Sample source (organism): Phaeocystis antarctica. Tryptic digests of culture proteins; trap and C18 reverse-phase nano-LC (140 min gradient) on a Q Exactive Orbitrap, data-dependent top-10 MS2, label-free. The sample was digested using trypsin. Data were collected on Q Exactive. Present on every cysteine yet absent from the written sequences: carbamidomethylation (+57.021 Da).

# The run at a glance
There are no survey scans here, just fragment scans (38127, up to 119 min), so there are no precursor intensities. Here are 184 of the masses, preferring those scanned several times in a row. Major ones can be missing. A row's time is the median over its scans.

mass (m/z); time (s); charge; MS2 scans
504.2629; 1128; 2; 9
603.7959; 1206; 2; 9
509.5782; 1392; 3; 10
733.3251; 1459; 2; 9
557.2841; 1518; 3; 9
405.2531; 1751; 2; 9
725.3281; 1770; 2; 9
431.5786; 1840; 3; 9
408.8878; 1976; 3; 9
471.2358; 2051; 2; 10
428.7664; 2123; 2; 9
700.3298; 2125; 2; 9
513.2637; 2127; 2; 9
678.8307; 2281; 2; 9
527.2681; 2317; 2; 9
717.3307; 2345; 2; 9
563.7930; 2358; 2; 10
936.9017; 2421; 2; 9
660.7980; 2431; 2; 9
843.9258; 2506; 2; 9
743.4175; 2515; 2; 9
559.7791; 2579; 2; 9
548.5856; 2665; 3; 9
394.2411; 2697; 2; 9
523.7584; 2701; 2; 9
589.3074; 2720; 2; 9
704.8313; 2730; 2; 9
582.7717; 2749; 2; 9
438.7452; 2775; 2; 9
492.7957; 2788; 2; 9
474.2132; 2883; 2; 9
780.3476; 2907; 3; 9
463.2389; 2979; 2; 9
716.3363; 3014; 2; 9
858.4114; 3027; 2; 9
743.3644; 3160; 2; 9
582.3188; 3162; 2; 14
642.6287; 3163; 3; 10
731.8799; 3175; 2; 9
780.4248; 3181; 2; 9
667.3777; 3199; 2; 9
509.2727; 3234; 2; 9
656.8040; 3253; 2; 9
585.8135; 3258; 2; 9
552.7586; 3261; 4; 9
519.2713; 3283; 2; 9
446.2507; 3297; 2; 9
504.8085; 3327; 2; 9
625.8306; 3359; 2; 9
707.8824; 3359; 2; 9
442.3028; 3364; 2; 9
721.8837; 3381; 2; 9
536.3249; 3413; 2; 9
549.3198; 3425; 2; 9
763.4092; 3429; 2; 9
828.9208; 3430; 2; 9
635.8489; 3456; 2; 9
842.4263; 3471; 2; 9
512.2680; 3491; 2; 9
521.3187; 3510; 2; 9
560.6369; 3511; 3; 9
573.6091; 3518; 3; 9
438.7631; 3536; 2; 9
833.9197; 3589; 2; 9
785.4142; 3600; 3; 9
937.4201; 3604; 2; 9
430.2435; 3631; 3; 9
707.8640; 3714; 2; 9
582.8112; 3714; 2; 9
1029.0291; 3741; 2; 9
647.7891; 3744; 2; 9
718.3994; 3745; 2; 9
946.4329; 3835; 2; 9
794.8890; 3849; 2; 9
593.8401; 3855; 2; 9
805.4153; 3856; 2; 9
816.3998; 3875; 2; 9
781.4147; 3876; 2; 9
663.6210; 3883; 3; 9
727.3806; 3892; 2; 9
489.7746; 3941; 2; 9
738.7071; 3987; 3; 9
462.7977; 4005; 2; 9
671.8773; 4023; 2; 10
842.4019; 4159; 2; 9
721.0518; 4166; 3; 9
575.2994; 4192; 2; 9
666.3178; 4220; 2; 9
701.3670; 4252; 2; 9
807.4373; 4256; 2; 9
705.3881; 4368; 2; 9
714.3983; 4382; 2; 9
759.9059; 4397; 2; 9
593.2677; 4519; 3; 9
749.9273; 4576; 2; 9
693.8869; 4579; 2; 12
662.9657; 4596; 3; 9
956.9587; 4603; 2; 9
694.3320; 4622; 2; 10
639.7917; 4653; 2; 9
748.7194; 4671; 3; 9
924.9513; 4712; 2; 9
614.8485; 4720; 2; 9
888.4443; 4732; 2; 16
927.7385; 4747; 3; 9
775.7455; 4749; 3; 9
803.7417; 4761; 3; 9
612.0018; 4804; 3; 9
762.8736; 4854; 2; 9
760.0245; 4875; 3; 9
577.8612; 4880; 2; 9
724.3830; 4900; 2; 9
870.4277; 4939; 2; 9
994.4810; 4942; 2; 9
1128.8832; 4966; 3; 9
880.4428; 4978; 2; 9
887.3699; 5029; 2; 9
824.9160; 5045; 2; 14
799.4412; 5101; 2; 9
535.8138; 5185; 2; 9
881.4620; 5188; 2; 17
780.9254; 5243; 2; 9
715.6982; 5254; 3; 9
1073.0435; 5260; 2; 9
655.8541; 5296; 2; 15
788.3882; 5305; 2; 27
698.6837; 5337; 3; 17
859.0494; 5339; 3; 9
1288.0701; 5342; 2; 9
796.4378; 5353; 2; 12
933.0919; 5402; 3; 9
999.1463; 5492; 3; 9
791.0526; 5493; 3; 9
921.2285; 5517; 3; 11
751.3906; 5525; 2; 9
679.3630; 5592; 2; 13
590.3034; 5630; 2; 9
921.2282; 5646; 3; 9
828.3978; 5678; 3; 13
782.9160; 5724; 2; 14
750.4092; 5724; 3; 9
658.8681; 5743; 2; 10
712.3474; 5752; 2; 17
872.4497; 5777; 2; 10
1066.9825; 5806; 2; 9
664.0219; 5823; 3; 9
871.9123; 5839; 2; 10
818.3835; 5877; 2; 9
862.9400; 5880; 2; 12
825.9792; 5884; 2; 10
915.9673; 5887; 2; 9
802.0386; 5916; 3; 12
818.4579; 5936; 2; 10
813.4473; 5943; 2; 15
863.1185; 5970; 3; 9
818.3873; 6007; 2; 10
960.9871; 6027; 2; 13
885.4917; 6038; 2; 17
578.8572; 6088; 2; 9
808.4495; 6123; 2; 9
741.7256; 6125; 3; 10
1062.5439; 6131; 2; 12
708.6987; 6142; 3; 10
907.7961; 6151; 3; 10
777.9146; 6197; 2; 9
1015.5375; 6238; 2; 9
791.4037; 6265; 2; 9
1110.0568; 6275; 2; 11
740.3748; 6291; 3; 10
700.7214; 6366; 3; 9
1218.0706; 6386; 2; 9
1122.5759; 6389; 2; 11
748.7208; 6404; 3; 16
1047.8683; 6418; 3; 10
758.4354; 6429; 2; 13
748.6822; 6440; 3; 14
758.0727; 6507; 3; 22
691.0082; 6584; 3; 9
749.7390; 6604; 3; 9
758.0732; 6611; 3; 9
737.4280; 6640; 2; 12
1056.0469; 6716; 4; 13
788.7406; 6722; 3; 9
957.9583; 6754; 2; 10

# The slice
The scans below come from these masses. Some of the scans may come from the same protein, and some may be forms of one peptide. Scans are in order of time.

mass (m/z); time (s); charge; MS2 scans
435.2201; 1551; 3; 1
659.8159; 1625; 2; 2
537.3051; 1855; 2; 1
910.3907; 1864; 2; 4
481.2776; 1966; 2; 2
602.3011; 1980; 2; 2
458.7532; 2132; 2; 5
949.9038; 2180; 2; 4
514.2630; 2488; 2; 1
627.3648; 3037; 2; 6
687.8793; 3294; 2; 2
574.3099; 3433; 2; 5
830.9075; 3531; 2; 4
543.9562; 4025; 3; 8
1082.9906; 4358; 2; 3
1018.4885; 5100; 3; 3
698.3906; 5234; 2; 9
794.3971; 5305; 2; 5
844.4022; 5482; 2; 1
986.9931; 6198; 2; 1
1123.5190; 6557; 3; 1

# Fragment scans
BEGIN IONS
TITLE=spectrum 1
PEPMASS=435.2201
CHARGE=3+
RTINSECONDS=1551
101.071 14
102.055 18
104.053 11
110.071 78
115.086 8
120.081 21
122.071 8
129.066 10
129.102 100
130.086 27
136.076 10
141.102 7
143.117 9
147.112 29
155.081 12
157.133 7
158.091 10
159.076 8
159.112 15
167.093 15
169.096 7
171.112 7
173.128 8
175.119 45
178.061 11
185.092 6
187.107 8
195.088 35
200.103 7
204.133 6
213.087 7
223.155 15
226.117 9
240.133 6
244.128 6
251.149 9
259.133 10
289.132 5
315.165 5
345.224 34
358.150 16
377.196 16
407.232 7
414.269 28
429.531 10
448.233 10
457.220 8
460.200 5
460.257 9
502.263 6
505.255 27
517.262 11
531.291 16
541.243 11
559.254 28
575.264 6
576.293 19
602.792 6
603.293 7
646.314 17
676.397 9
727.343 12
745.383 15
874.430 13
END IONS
Rank 1: KPDMSPAAGAAMR at M+1 [highly likely, 90%]
Protein: Uncharacterized protein (PANT1444_LOCUS14289, A0A7S0EXA9)
Peaks accounted for:
imm M	104.053
y1-NH3	158.091
y1	175.119
int. AAG	200.103
int. PAA	240.133
y2-NH3	289.132
y3	377.196
y4	448.233
y5	505.255
b5-H2O	541.243
b5	559.254
y6	576.293
b7	727.343

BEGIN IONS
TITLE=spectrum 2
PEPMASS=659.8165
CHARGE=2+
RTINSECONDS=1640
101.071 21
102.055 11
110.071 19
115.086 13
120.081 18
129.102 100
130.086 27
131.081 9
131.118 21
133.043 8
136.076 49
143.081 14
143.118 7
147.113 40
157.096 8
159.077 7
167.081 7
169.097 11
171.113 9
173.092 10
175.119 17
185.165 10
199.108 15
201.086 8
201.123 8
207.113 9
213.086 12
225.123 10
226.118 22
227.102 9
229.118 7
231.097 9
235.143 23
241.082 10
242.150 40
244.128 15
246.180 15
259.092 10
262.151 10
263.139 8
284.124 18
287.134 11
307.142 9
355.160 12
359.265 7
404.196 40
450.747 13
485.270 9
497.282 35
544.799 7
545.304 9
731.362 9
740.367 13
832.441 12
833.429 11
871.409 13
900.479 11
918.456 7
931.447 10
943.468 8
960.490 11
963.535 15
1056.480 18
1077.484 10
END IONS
Rank 1: IQIEQTSDPCK [highly likely, 90%]
Protein: K Homology domain-containing protein (PANT1444_LOCUS1445, A0A7S0HCF9)
Peaks accounted for:
imm Q	101.071
imm E	102.055
y1-H2O	129.102
y1-NH3	130.086
imm C(cam)	133.043
y1	147.113
b2-NH3	225.123
b2	242.150
y2	307.142
y3	404.196
y9	1077.484

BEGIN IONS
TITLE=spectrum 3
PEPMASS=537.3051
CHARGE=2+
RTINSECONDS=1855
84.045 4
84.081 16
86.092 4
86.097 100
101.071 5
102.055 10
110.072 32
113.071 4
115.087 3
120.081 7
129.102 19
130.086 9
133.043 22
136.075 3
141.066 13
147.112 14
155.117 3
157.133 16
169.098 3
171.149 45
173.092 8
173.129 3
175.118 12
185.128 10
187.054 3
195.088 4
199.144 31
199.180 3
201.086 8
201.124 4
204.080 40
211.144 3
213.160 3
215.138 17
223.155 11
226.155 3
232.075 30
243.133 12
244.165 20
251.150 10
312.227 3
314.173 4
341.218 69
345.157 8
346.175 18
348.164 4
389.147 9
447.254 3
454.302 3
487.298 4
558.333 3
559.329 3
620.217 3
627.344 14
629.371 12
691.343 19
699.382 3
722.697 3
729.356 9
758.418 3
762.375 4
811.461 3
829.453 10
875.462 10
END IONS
Rank 1: VVLAPM(+15.99)SVGGK [almost certain, 99%]
Protein: diaminopimelate epimerase (PANT1444_LOCUS12399, A0A7S0ETS4)
Peaks accounted for:
imm K-NH3	84.081
imm L/I	86.097
y1-H2O	129.102
y1-NH3	130.086
y1	147.112
a2	171.149
b2	199.144
b3	312.227
y7-CH4SO^2	314.173
y7^2	346.175
y5	447.254
b6	627.344
y7	691.343
y8	762.375
y9-CH4SO	811.461
y9	875.462
Further peaks fit a co-eluting peptide: CAICDIPPK, 2+, precursor 537.26. Ions: b2 232.075, y2 244.165, y3 341.218, b3 345.157, y4 454.302, b5 620.217, y6 729.356

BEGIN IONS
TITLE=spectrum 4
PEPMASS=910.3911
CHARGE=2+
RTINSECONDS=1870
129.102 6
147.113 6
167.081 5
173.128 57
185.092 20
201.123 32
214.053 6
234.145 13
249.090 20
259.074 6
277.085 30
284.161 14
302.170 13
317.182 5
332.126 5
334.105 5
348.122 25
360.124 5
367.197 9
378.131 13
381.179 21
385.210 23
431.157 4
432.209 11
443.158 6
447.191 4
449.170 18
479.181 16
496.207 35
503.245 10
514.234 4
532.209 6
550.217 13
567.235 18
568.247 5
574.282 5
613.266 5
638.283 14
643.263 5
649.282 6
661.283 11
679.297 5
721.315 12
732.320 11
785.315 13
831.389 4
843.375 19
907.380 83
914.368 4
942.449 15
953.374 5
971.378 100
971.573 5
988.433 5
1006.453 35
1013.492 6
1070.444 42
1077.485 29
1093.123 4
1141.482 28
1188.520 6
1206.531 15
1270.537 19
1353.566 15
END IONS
Rank 1: SITTM(+15.99)EAVGEMAADM(+31.99)SK [about even, 45%]; else SITTM(+15.99)EAVGEM(+31.99)AADMSK [about even, 40%]
Protein: Uncharacterized protein (PANT1444_LOCUS8833, A0A7S0EL28)
Peaks accounted for, assuming the first:
y1-H2O	129.102
y1	147.113
a2	173.128
b2	201.123
y2	234.145
int. TM(+15.99)	249.090
int. M(+15.99)E-H2O	259.074
int. M(+15.99)E	277.085
b3-H2O	284.161
b3	302.170
int. EMA	332.126
int. M(+15.99)EA	348.122
int. TM(+15.99)E-H2O	360.124
int. TM(+15.99)E	378.131
b4-H2O	385.210
int. M(+15.99)EAV	447.191
y8-NH3^2	449.170
int. TTM(+15.99)E	479.181
b6-H2O	661.283
b6	679.297
b7-H2O	732.320
y7	785.315
b8-H2O	831.389
y9-H2O	953.374
y9	971.378
y10	1070.444
y11	1141.482
y12	1270.537
y13-CH4SO	1353.566

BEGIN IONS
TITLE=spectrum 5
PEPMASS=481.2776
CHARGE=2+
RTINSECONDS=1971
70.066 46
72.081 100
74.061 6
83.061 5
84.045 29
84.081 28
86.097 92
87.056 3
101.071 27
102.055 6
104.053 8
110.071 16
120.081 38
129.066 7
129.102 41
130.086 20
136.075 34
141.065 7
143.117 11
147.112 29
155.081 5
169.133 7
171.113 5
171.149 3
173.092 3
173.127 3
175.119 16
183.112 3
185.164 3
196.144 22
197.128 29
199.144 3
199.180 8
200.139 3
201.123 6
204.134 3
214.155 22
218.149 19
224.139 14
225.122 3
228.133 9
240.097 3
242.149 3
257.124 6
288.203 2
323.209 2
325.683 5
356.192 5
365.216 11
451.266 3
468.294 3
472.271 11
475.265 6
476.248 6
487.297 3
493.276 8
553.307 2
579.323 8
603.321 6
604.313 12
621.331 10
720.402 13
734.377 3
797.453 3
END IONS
Rank 1: QLVQQFAK [almost certain, 99%]
Protein: Uncharacterized protein (PANT1444_LOCUS8833, A0A7S0EL28)
Peaks accounted for:
imm V	72.081
imm Q-NH3	84.045
imm K-NH3	84.081
imm L/I	86.097
a1	101.071
imm F	120.081
y1-H2O	129.102
y1-NH3	130.086
y1	147.112
y2-H2O	200.139
y2-NH3	201.123
a2	214.155
y2	218.149
b2-H2O	224.139
b2-NH3	225.122
int. VQ	228.133
b2	242.149
int. QQ	257.124
b3-H2O	323.209
int. VQQ	356.192
y3	365.216
b4-H2O	451.266
parent-H2O^2	472.271
y4-H2O	475.265
y4-NH3	476.248
y4	493.276
b5-H2O	579.323
y5-NH3	604.313
y5	621.331
y6	720.402

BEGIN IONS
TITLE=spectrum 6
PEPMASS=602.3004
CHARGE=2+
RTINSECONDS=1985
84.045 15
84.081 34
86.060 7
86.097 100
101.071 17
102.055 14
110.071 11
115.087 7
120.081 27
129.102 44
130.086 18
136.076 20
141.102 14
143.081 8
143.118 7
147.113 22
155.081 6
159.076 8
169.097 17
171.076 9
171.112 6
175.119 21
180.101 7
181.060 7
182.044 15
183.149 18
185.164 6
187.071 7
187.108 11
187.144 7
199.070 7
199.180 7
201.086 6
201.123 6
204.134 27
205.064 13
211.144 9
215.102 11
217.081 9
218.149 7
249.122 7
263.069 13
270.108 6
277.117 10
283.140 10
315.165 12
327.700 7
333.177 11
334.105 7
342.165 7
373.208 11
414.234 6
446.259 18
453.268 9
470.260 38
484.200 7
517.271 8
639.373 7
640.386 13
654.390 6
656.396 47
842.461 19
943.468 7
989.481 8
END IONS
Rank 1: VDM(+15.99)GEPILEGK [almost certain, 99%]
Protein: diaminopimelate epimerase (PANT1444_LOCUS12399, A0A7S0ETS4)
Peaks accounted for:
imm E-H2O	84.045
imm K-NH3	84.081
imm L/I	86.097
imm E	102.055
y1-H2O	129.102
y1-NH3	130.086
y1	147.113
a2	187.108
y2	204.134
b2	215.102
y3-H2O	315.165
y3	333.177
int. M(+15.99)GE	334.105
y4	446.259
int. EPIL	453.268
b5-CH4SO	484.200
y6-NH3	639.373
y6	656.396
y8	842.461

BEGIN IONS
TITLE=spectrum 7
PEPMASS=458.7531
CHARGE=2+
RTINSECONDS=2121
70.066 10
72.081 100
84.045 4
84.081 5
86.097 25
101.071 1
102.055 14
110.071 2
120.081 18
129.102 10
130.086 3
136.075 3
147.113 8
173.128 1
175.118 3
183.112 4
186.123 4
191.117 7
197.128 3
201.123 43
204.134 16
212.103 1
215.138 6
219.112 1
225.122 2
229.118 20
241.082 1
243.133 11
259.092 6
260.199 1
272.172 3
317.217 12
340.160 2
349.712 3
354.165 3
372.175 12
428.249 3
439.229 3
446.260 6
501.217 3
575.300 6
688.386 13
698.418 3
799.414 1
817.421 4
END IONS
Rank 1: VELEEIGK [almost certain, 99%]
Protein: ATP synthase subunit alpha (PANT1444_LOCUS12578, A0A7S0HS29)
Peaks accounted for:
imm V	72.081
imm E-H2O	84.045
imm K-NH3	84.081
imm L/I	86.097
imm E	102.055
y1-H2O	129.102
y1-NH3	130.086
y1	147.113
y2-H2O	186.123
a2	201.123
y2	204.134
int. EL-CO	215.138
int. EL-H2O	225.122
b2	229.118
int. EE-H2O	241.082
int. EL	243.133
int. EE	259.092
y3	317.217
int. ELE-H2O	354.165
int. ELE	372.175
y4-H2O	428.249
y4	446.260
int. ELEE	501.217
y5	575.300
y6	688.386
y7-H2O	799.414
y7	817.421

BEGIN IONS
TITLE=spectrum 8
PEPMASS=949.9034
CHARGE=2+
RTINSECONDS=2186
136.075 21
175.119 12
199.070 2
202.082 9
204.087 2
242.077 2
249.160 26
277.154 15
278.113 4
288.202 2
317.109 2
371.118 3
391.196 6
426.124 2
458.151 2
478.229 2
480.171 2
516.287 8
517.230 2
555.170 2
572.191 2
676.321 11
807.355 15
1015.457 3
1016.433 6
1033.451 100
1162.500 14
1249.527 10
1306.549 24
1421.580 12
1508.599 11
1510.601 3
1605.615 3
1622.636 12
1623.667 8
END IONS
Rank 1: IYNSDGSEPEMCGNGIR [almost certain, 99%]
Protein: diaminopimelate epimerase (PANT1444_LOCUS12399, A0A7S0ETS4)
Peaks accounted for:
imm Y	136.075
y1	175.119
int. NS	202.082
a2	249.160
b2	277.154
int. YN	278.113
y2	288.202
int. NSD	317.109
b3	391.196
b4	478.229
int. YNSD	480.171
y5	516.287
y9^2	517.230
y6	676.321
y7	807.355
y9-NH3	1016.433
y9	1033.451
y10	1162.500
y11	1249.527
y12	1306.549
y13	1421.580
y14	1508.599
y15-NH3	1605.615
y15	1622.636

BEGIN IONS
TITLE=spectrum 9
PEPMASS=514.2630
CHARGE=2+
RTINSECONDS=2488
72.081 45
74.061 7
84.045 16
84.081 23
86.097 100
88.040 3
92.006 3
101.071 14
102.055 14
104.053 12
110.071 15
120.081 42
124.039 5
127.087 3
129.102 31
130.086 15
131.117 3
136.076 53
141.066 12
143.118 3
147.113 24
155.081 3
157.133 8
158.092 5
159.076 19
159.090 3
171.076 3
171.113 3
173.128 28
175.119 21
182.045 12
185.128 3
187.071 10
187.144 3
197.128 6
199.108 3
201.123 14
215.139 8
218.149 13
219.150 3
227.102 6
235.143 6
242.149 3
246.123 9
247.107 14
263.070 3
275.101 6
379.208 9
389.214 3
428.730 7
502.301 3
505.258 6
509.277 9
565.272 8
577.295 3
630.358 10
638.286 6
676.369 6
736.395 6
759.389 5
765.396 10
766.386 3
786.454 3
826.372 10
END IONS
Rank 1: QYGGLSGFAK [highly likely, 90%]
Protein: 1-deoxy-D-xylulose-5-phosphate synthase (PANT1444_LOCUS1843, A0A7S0HD10)
Peaks accounted for:
imm Q-NH3	84.045
imm K-NH3	84.081
imm L/I	86.097
a1	101.071
imm F	120.081
y1-H2O	129.102
y1-NH3	130.086
imm Y	136.076
y1	147.113
y2-NH3	201.123
y2	218.149
b2-NH3	275.101
parent-H2O^2	505.258
y5	509.277
y8	736.395

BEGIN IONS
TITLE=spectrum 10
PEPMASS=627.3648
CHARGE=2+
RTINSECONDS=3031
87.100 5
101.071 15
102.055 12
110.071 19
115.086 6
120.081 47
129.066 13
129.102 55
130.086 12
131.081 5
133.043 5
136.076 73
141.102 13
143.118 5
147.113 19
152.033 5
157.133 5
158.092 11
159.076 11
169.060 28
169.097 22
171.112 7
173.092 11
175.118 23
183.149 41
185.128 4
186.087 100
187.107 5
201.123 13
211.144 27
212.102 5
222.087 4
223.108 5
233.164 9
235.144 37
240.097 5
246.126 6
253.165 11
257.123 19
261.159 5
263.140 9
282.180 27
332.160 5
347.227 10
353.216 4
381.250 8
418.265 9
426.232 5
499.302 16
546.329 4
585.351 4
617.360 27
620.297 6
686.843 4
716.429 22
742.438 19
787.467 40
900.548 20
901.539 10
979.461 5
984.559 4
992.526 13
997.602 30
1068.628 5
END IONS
Rank 1: GQAPLAVAQASLK [almost certain, 99%]
Protein: Glutamine synthetase C-terminal domain-containing protein (PANT1444_LOCUS18541, A0A7S0HZD1)
Peaks accounted for:
imm Q	101.071
y1-H2O	129.102
y1-NH3	130.086
y1	147.113
a2	158.092
b2-NH3	169.060
b2	186.087
b3-NH3	240.097
b3	257.123
int. APL	282.180
y3	347.227
int. APLA	353.216
int. PLAV	381.250
y4	418.265
y10^2	499.302
y6	617.360
y7	716.429
y8	787.467
y9	900.548
y10	997.602

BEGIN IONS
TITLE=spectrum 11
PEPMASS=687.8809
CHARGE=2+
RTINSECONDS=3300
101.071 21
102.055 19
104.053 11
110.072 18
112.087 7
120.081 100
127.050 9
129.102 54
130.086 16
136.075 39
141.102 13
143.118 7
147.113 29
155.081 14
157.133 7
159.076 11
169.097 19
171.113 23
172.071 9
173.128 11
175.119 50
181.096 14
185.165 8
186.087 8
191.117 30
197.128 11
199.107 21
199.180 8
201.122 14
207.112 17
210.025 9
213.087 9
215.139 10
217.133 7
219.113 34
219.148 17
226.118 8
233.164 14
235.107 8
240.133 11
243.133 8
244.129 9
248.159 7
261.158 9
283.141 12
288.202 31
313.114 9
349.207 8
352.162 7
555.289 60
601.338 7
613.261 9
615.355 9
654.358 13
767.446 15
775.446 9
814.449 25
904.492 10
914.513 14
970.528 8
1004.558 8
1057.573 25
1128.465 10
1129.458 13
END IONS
Rank 1: AFVSGVQAANALAR [highly likely, 90%]
Protein: Amine oxidase domain-containing protein (PANT1444_LOCUS13229, A0A7S0EVN5)
Peaks accounted for:
imm Q	101.071
imm R-NH3	112.087
imm F	120.081
y1	175.119
a2	191.117
b2	219.113
int. VSG-H2O	226.118
int. VSG	244.129
y6	615.355
y8	814.449
y10	970.528
y11	1057.573

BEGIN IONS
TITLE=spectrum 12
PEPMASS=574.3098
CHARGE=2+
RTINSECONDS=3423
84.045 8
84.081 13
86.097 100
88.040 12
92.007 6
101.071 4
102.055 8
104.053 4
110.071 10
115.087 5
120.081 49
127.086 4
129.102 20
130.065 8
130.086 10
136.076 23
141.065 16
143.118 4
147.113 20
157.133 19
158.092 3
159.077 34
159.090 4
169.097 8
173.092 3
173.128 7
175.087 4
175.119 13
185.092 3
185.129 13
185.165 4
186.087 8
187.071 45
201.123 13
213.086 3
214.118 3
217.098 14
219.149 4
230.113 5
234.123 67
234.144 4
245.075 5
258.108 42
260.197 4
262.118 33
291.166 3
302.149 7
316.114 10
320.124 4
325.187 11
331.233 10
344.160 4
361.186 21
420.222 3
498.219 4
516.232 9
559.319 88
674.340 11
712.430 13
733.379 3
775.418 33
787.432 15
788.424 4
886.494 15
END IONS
Rank 1: no confident match

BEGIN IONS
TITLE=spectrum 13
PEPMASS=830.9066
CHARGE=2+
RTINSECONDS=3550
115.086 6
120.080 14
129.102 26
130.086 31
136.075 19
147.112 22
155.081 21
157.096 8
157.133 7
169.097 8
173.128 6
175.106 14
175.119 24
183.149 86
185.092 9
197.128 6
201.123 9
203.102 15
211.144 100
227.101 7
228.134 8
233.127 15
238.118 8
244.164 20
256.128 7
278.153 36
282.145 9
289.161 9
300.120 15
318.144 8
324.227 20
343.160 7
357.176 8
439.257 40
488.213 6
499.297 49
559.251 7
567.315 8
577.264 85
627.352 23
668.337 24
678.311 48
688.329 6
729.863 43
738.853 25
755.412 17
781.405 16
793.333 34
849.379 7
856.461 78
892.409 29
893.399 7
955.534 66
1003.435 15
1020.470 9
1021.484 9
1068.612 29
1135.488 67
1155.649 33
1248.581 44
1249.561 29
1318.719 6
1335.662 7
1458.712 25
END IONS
Rank 1: TTPLLDQVDTPSDMK [almost certain, 99%]
Protein: 1-deoxy-D-xylulose-5-phosphate synthase (PANT1444_LOCUS1843, A0A7S0HD10)
Peaks accounted for:
y1-H2O	129.102
y1-NH3	130.086
y1	147.112
a2	175.106
b2-H2O	185.092
b2	203.102
y2	278.153
b3-H2O	282.145
int. PSD	300.120
int. PLL	324.227
int. DQV	343.160
int. LDQ	357.176
int. PLLD	439.257
y5-H2O	559.251
int. PLLDQ	567.315
y5	577.264
y6	678.311
y13^2	729.863
y7	793.333
y8	892.409
y9-NH3	1003.435
y9	1020.470
y10	1135.488
y11	1248.581
y13	1458.712

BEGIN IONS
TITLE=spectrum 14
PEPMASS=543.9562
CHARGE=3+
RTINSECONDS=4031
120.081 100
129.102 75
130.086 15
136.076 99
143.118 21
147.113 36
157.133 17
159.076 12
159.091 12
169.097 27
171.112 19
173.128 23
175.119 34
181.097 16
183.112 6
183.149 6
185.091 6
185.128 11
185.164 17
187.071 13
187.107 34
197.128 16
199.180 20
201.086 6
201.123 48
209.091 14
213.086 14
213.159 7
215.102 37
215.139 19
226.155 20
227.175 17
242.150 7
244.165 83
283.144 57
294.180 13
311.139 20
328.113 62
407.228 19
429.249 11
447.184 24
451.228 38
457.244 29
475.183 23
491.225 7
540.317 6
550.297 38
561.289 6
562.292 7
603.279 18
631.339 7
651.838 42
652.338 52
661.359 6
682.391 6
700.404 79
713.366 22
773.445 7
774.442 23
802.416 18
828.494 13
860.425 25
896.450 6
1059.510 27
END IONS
Rank 1: VDIPDDFKPPVYPK [almost certain, 99%]
Protein: Cyclic nucleotide-binding domain-containing protein (PANT1444_LOCUS13899, A0A7S0EVW6)
Peaks accounted for:
imm F	120.081
y1-H2O	129.102
y1-NH3	130.086
imm Y	136.076
y1	147.113
a2	187.107
b2	215.102
y2-H2O	226.155
y2	244.165
int. PPV	294.180
int. PDD	328.113
y3	407.228
int. PPVY	457.244
int. PDDF	475.183
int. PDDFK	603.279
y11^2	651.838
y11^2 M+1	652.338
y6	700.404
y7	828.494

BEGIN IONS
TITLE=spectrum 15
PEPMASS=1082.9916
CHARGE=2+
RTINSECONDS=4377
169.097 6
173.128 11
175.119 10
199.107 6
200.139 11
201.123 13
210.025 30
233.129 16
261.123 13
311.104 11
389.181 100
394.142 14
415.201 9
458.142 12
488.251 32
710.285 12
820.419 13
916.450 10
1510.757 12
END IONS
Rank 1: unknown

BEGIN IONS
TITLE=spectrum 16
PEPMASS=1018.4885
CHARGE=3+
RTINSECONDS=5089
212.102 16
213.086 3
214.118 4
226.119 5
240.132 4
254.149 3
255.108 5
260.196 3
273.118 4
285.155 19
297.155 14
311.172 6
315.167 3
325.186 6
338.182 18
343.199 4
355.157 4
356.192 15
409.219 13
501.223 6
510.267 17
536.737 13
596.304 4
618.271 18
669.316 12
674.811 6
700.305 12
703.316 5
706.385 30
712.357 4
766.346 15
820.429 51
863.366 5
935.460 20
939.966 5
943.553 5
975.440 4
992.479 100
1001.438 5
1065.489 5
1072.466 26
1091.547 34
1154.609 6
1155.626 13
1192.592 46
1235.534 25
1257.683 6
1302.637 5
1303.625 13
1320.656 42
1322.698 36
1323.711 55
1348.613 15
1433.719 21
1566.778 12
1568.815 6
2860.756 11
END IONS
Rank 1: NGISPAQ(+0.98)NM(+15.99)AAYLGGSAIQTVGDNPVTAYR [more likely than not, 75%]; else N(+0.98)GISPAQNM(+15.99)AAYLGGSAIQTVGDNPVTAYR [less likely, 10%]
Protein: Uncharacterized protein (PANT1444_LOCUS8833, A0A7S0EL28)
Peaks accounted for, assuming the first:
int. NP	212.102
int. GGSA	273.118
b3	285.155
int. NPV	311.172
int. LGGS	315.167
int. IQT-H2O	325.186
y2	338.182
int. IQT	343.199
b4-NH3	355.157
y3	409.219
y4	510.267
b7	669.316
y6	706.385
b8-NH3	766.346
y7	820.429
y8	935.460
y9-NH3	975.440
y9	992.479
b10	1001.438
b11	1072.466
y10	1091.547
y11	1192.592
b12	1235.534
y12-H2O	1302.637
y12-NH3	1303.625
y12	1320.656
b13	1348.613
y13	1433.719

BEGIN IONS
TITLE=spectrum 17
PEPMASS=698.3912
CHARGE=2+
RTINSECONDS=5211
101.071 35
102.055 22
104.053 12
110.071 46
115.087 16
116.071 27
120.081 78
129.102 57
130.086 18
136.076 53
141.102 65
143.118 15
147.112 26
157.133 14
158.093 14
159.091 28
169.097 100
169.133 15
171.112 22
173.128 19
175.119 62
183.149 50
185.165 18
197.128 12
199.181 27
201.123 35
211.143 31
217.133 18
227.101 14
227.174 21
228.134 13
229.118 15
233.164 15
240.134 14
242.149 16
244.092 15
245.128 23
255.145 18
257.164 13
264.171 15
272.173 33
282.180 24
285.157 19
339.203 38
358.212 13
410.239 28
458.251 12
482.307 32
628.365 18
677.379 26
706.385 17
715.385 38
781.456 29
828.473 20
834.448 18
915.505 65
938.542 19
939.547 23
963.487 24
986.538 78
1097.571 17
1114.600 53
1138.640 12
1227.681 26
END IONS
Rank 1: APLQASLSGLWPR [almost certain, 99%]
Protein: Uncharacterized protein (PANT1444_LOCUS8833, A0A7S0EL28)
Peaks accounted for:
imm Q	101.071
a2	141.102
int. GL-CO	143.118
y1-NH3	158.093
imm W	159.091
b2	169.097
int. GL	171.112
int. SL-CO	173.128
y1	175.119
int. PL-CO	183.149
int. SL	201.123
int. PL	211.143
int. LQ	242.149
y2-NH3	255.145
b3-H2O	264.171
y2	272.173
b3	282.180
int. PLQ	339.203
b4	410.239
y3	458.251
y5	628.365
y6	715.385
y7	828.473
y8	915.505
b10	938.542
y9	986.538
y10-NH3	1097.571
y10	1114.600
y11	1227.681

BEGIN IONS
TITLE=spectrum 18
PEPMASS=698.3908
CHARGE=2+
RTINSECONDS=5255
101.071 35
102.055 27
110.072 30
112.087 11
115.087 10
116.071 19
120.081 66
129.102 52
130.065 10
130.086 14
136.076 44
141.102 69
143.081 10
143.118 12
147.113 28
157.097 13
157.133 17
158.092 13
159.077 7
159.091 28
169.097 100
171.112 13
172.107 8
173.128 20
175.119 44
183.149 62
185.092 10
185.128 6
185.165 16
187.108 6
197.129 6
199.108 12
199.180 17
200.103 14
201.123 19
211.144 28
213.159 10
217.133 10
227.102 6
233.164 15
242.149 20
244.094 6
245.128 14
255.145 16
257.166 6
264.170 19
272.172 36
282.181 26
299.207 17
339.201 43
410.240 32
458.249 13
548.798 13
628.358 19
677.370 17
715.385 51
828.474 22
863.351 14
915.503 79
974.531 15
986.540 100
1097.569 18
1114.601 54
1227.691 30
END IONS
The same precursor as scan 17. The peaks in common include that scan's y3, y5, y6, y7, y8, y9, y10 and y11.
Rank 1: APLQASLSGLWPR [almost certain, 99%]
Protein: Uncharacterized protein (PANT1444_LOCUS8833, A0A7S0EL28)
Peaks accounted for:
imm Q	101.071
imm R-NH3	112.087
a2	141.102
int. GL-CO	143.118
y1-NH3	158.092
int. AS	159.077
imm W	159.091
b2	169.097
int. GL	171.112
int. QA-CO	172.107
int. SL-CO	173.128
y1	175.119
int. PL-CO	183.149
int. QA	200.103
int. SL	201.123
int. PL	211.144
int. LQ	242.149
y2-NH3	255.145
b3-H2O	264.170
y2	272.172
b3	282.181
int. PLQ	339.201
b4	410.240
y3	458.249
y10-H2O^2	548.798
y5	628.358
y6	715.385
y7	828.474
y8	915.503
y9	986.540
y10-NH3	1097.569
y10	1114.601
y11	1227.691

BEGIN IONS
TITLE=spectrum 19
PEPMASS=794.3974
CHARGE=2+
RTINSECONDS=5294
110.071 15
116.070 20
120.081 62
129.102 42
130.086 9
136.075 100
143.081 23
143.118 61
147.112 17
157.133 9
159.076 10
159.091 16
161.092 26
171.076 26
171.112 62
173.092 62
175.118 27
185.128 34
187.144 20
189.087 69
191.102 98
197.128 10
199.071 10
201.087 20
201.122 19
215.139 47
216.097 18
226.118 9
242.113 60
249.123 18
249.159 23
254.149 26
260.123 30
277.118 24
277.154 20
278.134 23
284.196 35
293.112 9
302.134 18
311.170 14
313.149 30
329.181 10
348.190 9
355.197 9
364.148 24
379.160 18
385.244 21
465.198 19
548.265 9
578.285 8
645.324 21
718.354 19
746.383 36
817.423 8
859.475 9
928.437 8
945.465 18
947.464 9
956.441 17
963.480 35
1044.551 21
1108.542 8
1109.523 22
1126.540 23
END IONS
Rank 1: GILTNYTAEYIASTA [almost certain, 99%]
Protein: ATP synthase subunit alpha (PANT1444_LOCUS12578, A0A7S0HS29)
Peaks accounted for:
imm Y	136.075
a2	143.118
int. IA-CO	157.133
int. AS	159.076
int. ST-CO	161.092
int. ST-H2O	171.076
b2	171.112
y2-H2O	173.092
int. IA	185.128
int. LT-CO	187.144
int. ST	189.087
y2	191.102
int. LT-H2O	197.128
int. AE	201.087
int. LT	215.139
int. TN	216.097
int. YI-CO	249.159
y3-H2O	260.123
int. YI	277.154
y3	278.134
b3	284.196
int. EY	293.112
int. TAE	302.134
int. LTN-H2O	311.170
int. LTN	329.181
int. YIA	348.190
int. AEY	364.148
int. TNY	379.160
b4	385.244
int. YTAE	465.198
b6-NH3	645.324
b9-H2O	945.465
b9	963.480
b10-H2O	1108.542
b10-NH3	1109.523
b10	1126.540

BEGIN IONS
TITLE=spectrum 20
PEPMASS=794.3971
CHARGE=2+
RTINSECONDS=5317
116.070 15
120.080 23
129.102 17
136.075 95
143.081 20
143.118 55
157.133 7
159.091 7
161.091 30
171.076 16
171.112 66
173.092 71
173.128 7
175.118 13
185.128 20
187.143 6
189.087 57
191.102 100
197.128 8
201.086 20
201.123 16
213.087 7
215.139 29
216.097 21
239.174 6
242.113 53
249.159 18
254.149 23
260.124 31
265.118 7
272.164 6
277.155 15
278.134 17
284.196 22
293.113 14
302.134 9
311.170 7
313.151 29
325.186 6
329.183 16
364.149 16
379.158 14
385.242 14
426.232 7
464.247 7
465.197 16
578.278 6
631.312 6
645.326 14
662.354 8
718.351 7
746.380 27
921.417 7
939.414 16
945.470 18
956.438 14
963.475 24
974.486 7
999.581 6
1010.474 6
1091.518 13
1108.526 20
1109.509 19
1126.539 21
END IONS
The same precursor as scan 19 and at about the same time. The peaks in common include that scan's b2, b3, b4, b9, b10, y2 and y3.
Rank 1: GILTNYTAEYIASTA [almost certain, 99%]
Protein: ATP synthase subunit alpha (PANT1444_LOCUS12578, A0A7S0HS29)
Peaks accounted for:
imm Y	136.075
a2	143.118
int. IA-CO	157.133
int. ST-CO	161.091
int. ST-H2O	171.076
b2	171.112
y2-H2O	173.092
int. IA	185.128
int. LT-CO	187.143
int. ST	189.087
y2	191.102
int. LT-H2O	197.128
int. AE	201.086
int. LT	215.139
int. TN	216.097
int. YI-CO	249.159
y3-H2O	260.124
int. YT	265.118
int. YI	277.155
y3	278.134
b3	284.196
int. EY	293.113
int. TAE	302.134
int. LTN-H2O	311.170
int. LTN	329.183
int. AEY	364.149
int. TNY	379.158
b4	385.242
int. YTAE	465.197
b6-NH3	645.326
b6	662.354
b9-H2O	945.470
b9	963.475
b10-H2O	1108.526
b10-NH3	1109.509
b10	1126.539

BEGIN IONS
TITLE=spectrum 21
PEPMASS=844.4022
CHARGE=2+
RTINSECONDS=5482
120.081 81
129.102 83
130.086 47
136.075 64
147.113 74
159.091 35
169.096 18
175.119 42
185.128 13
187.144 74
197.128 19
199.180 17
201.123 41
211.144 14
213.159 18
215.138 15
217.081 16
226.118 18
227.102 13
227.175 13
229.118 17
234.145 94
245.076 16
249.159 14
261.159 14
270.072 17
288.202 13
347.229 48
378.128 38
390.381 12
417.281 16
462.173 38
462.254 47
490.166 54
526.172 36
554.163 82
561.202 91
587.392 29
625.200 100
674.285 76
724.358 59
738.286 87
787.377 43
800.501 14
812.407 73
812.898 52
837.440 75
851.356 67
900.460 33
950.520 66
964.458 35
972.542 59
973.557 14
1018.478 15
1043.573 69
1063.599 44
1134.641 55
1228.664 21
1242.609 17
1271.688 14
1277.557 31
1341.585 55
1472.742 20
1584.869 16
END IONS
Rank 1: DN(-17.03)GM(+15.99)HALIIFDDLSK [more likely than not, 70%]
Protein: ATP synthase subunit alpha (PANT1444_LOCUS12578, A0A7S0HS29), if the peptide is right
Peaks accounted for:
imm F	120.081
y1-H2O	129.102
y1-NH3	130.086
y1	147.113
int. AL	185.128
int. LI-CO	199.180
int. LS	201.123
int. LI	227.175
int. DL	229.118
y2	234.145
int. IF	261.159
b3	270.072
y3	347.229
int. FDD	378.128
y4	462.254
b5-CH4SO	490.166
a5	526.172
b5	554.163
b6-CH4SO	561.202
b6	625.200
b7-CH4SO	674.285
y6	724.358
b7	738.286
b8-CH4SO	787.377
parent-CH4SO^2	812.407
y7	837.440
b8	851.356
b9-CH4SO	900.460
y8	950.520
b9	964.458
y9	1063.599
y10	1134.641
y11	1271.688
b12	1341.585

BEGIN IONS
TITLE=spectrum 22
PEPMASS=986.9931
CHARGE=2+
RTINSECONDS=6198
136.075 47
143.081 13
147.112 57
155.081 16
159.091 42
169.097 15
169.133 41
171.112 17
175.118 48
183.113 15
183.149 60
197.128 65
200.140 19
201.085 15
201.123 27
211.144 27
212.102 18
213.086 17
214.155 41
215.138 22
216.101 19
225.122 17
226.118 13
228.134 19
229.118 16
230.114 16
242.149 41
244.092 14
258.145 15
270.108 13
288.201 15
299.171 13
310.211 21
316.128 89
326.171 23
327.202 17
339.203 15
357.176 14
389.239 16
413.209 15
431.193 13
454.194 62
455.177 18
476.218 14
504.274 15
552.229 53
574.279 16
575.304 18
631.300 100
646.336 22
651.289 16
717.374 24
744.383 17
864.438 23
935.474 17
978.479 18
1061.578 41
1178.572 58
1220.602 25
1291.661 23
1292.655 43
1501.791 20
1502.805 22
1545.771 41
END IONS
Rank 1: QLDDPLLNEAFAAADLEK [almost certain, 99%]
Protein: Mitofilin (PANT1444_LOCUS10315, A0A7S0ELG0)
Peaks accounted for:
y1	147.112
a2	214.155
b2-NH3	225.122
b2	242.149
y2-H2O	258.145
int. DPL	326.171
b3	357.176
y3	389.239
b4-H2O	454.194
b4-NH3	455.177
y4	504.274
b5-NH3	552.229
y5	575.304
y6	646.336
y7	717.374
y8	864.438
y9	935.474
parent-NH3^2	978.479
y11	1178.572
y12	1291.661
y14	1501.791
y14 M+1	1502.805

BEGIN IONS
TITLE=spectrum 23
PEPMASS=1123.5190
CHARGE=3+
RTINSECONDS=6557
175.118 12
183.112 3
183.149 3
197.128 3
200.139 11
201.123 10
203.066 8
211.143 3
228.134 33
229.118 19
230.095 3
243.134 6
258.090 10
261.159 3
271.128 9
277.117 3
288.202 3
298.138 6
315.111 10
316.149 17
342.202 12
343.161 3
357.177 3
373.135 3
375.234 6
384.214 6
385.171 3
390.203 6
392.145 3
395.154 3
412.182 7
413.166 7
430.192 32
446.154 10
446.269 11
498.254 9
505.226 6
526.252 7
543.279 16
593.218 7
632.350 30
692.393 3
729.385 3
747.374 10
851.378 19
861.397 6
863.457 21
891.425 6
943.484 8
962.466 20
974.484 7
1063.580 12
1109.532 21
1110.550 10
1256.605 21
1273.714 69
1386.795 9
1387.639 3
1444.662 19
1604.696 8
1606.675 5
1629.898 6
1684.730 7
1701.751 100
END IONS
Rank 1: no reliable match
Part of the spectrum fits: SDINLPCGM(+15.99)FFAQDWASLR, 2+, precursor 1122.51. Ions: y1 175.118, b2 203.066, y2 288.202, b3 316.149, y3 375.234, b4 430.192, y4 446.269, b5 543.279, y5 632.350, y6 747.374, y11 1387.639, y12 1444.662, y13 1604.696, y14 1701.751

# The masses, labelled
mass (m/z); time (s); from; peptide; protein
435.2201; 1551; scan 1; KPDMSPAAGAAMR at M+1; Uncharacterized protein (A0A7S0EXA9)
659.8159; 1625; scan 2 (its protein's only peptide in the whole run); IQIEQTSDPCK; K Homology domain-containing protein (A0A7S0HCF9) (rests on one peptide)
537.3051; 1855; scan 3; VVLAPM(+15.99)SVGGK; diaminopimelate epimerase (A0A7S0ETS4)
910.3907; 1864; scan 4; SITTM(+15.99)EAVGEMAADM(+31.99)SK (site uncertain); Uncharacterized protein (A0A7S0EL28)
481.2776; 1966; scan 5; QLVQQFAK; Uncharacterized protein (A0A7S0EL28)
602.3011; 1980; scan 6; VDM(+15.99)GEPILEGK; diaminopimelate epimerase (A0A7S0ETS4)
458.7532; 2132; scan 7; VELEEIGK; ATP synthase subunit alpha (A0A7S0HS29)
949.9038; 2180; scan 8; IYNSDGSEPEMCGNGIR; diaminopimelate epimerase (A0A7S0ETS4)
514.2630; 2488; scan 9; QYGGLSGFAK; 1-deoxy-D-xylulose-5-phosphate synthase (A0A7S0HD10)
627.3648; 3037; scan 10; GQAPLAVAQASLK; Glutamine synthetase C-terminal domain-containing protein (A0A7S0HZD1)
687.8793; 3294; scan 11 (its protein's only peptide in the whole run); AFVSGVQAANALAR; Amine oxidase domain-containing protein (A0A7S0EVN5) (rests on one peptide)
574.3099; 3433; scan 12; unassigned; -
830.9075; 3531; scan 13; TTPLLDQVDTPSDMK; 1-deoxy-D-xylulose-5-phosphate synthase (A0A7S0HD10)
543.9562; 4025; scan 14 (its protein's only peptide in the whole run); VDIPDDFKPPVYPK; Cyclic nucleotide-binding domain-containing protein (A0A7S0EVW6) (rests on one peptide)
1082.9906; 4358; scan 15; unassigned; -
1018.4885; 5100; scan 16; NGISPAQ(+0.98)NM(+15.99)AAYLGGSAIQTVGDNPVTAYR (site uncertain); Uncharacterized protein (A0A7S0EL28)
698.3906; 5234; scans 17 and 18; APLQASLSGLWPR; Uncharacterized protein (A0A7S0EL28)
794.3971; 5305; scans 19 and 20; GILTNYTAEYIASTA; ATP synthase subunit alpha (A0A7S0HS29)
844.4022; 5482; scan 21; DN(-17.03)GM(+15.99)HALIIFDDLSK (uncertain); ATP synthase subunit alpha (A0A7S0HS29), if the peptide is right
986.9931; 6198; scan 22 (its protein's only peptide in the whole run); QLDDPLLNEAFAAADLEK; Mitofilin (A0A7S0ELG0) (rests on one peptide)
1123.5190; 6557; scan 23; unassigned; -

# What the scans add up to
- Scans 3, 6 and 8: 3 peptides of diaminopimelate epimerase (PANT1444_LOCUS12399, A0A7S0ETS4). These scans cover residues 82-98, 140-150 and 164-174 of its 303 residues.
- Scans 4, 5, 16, 17 and 18: 4 peptides of Uncharacterized protein (PANT1444_LOCUS8833, A0A7S0EL28). These scans cover residues 30-67, 90-102 and 264-280 of its 302 residues.
- Scans 7, 19 and 20: 2 peptides of ATP synthase subunit alpha (PANT1444_LOCUS12578, A0A7S0HS29). These scans cover residues 74-81 and 551-565 of its 565 residues. Scan 21 may belong here too.
- Scans 9 and 13: 2 peptides of 1-deoxy-D-xylulose-5-phosphate synthase (PANT1444_LOCUS1843, A0A7S0HD10). These scans cover residues 50-64 and 143-152 of its 727 residues.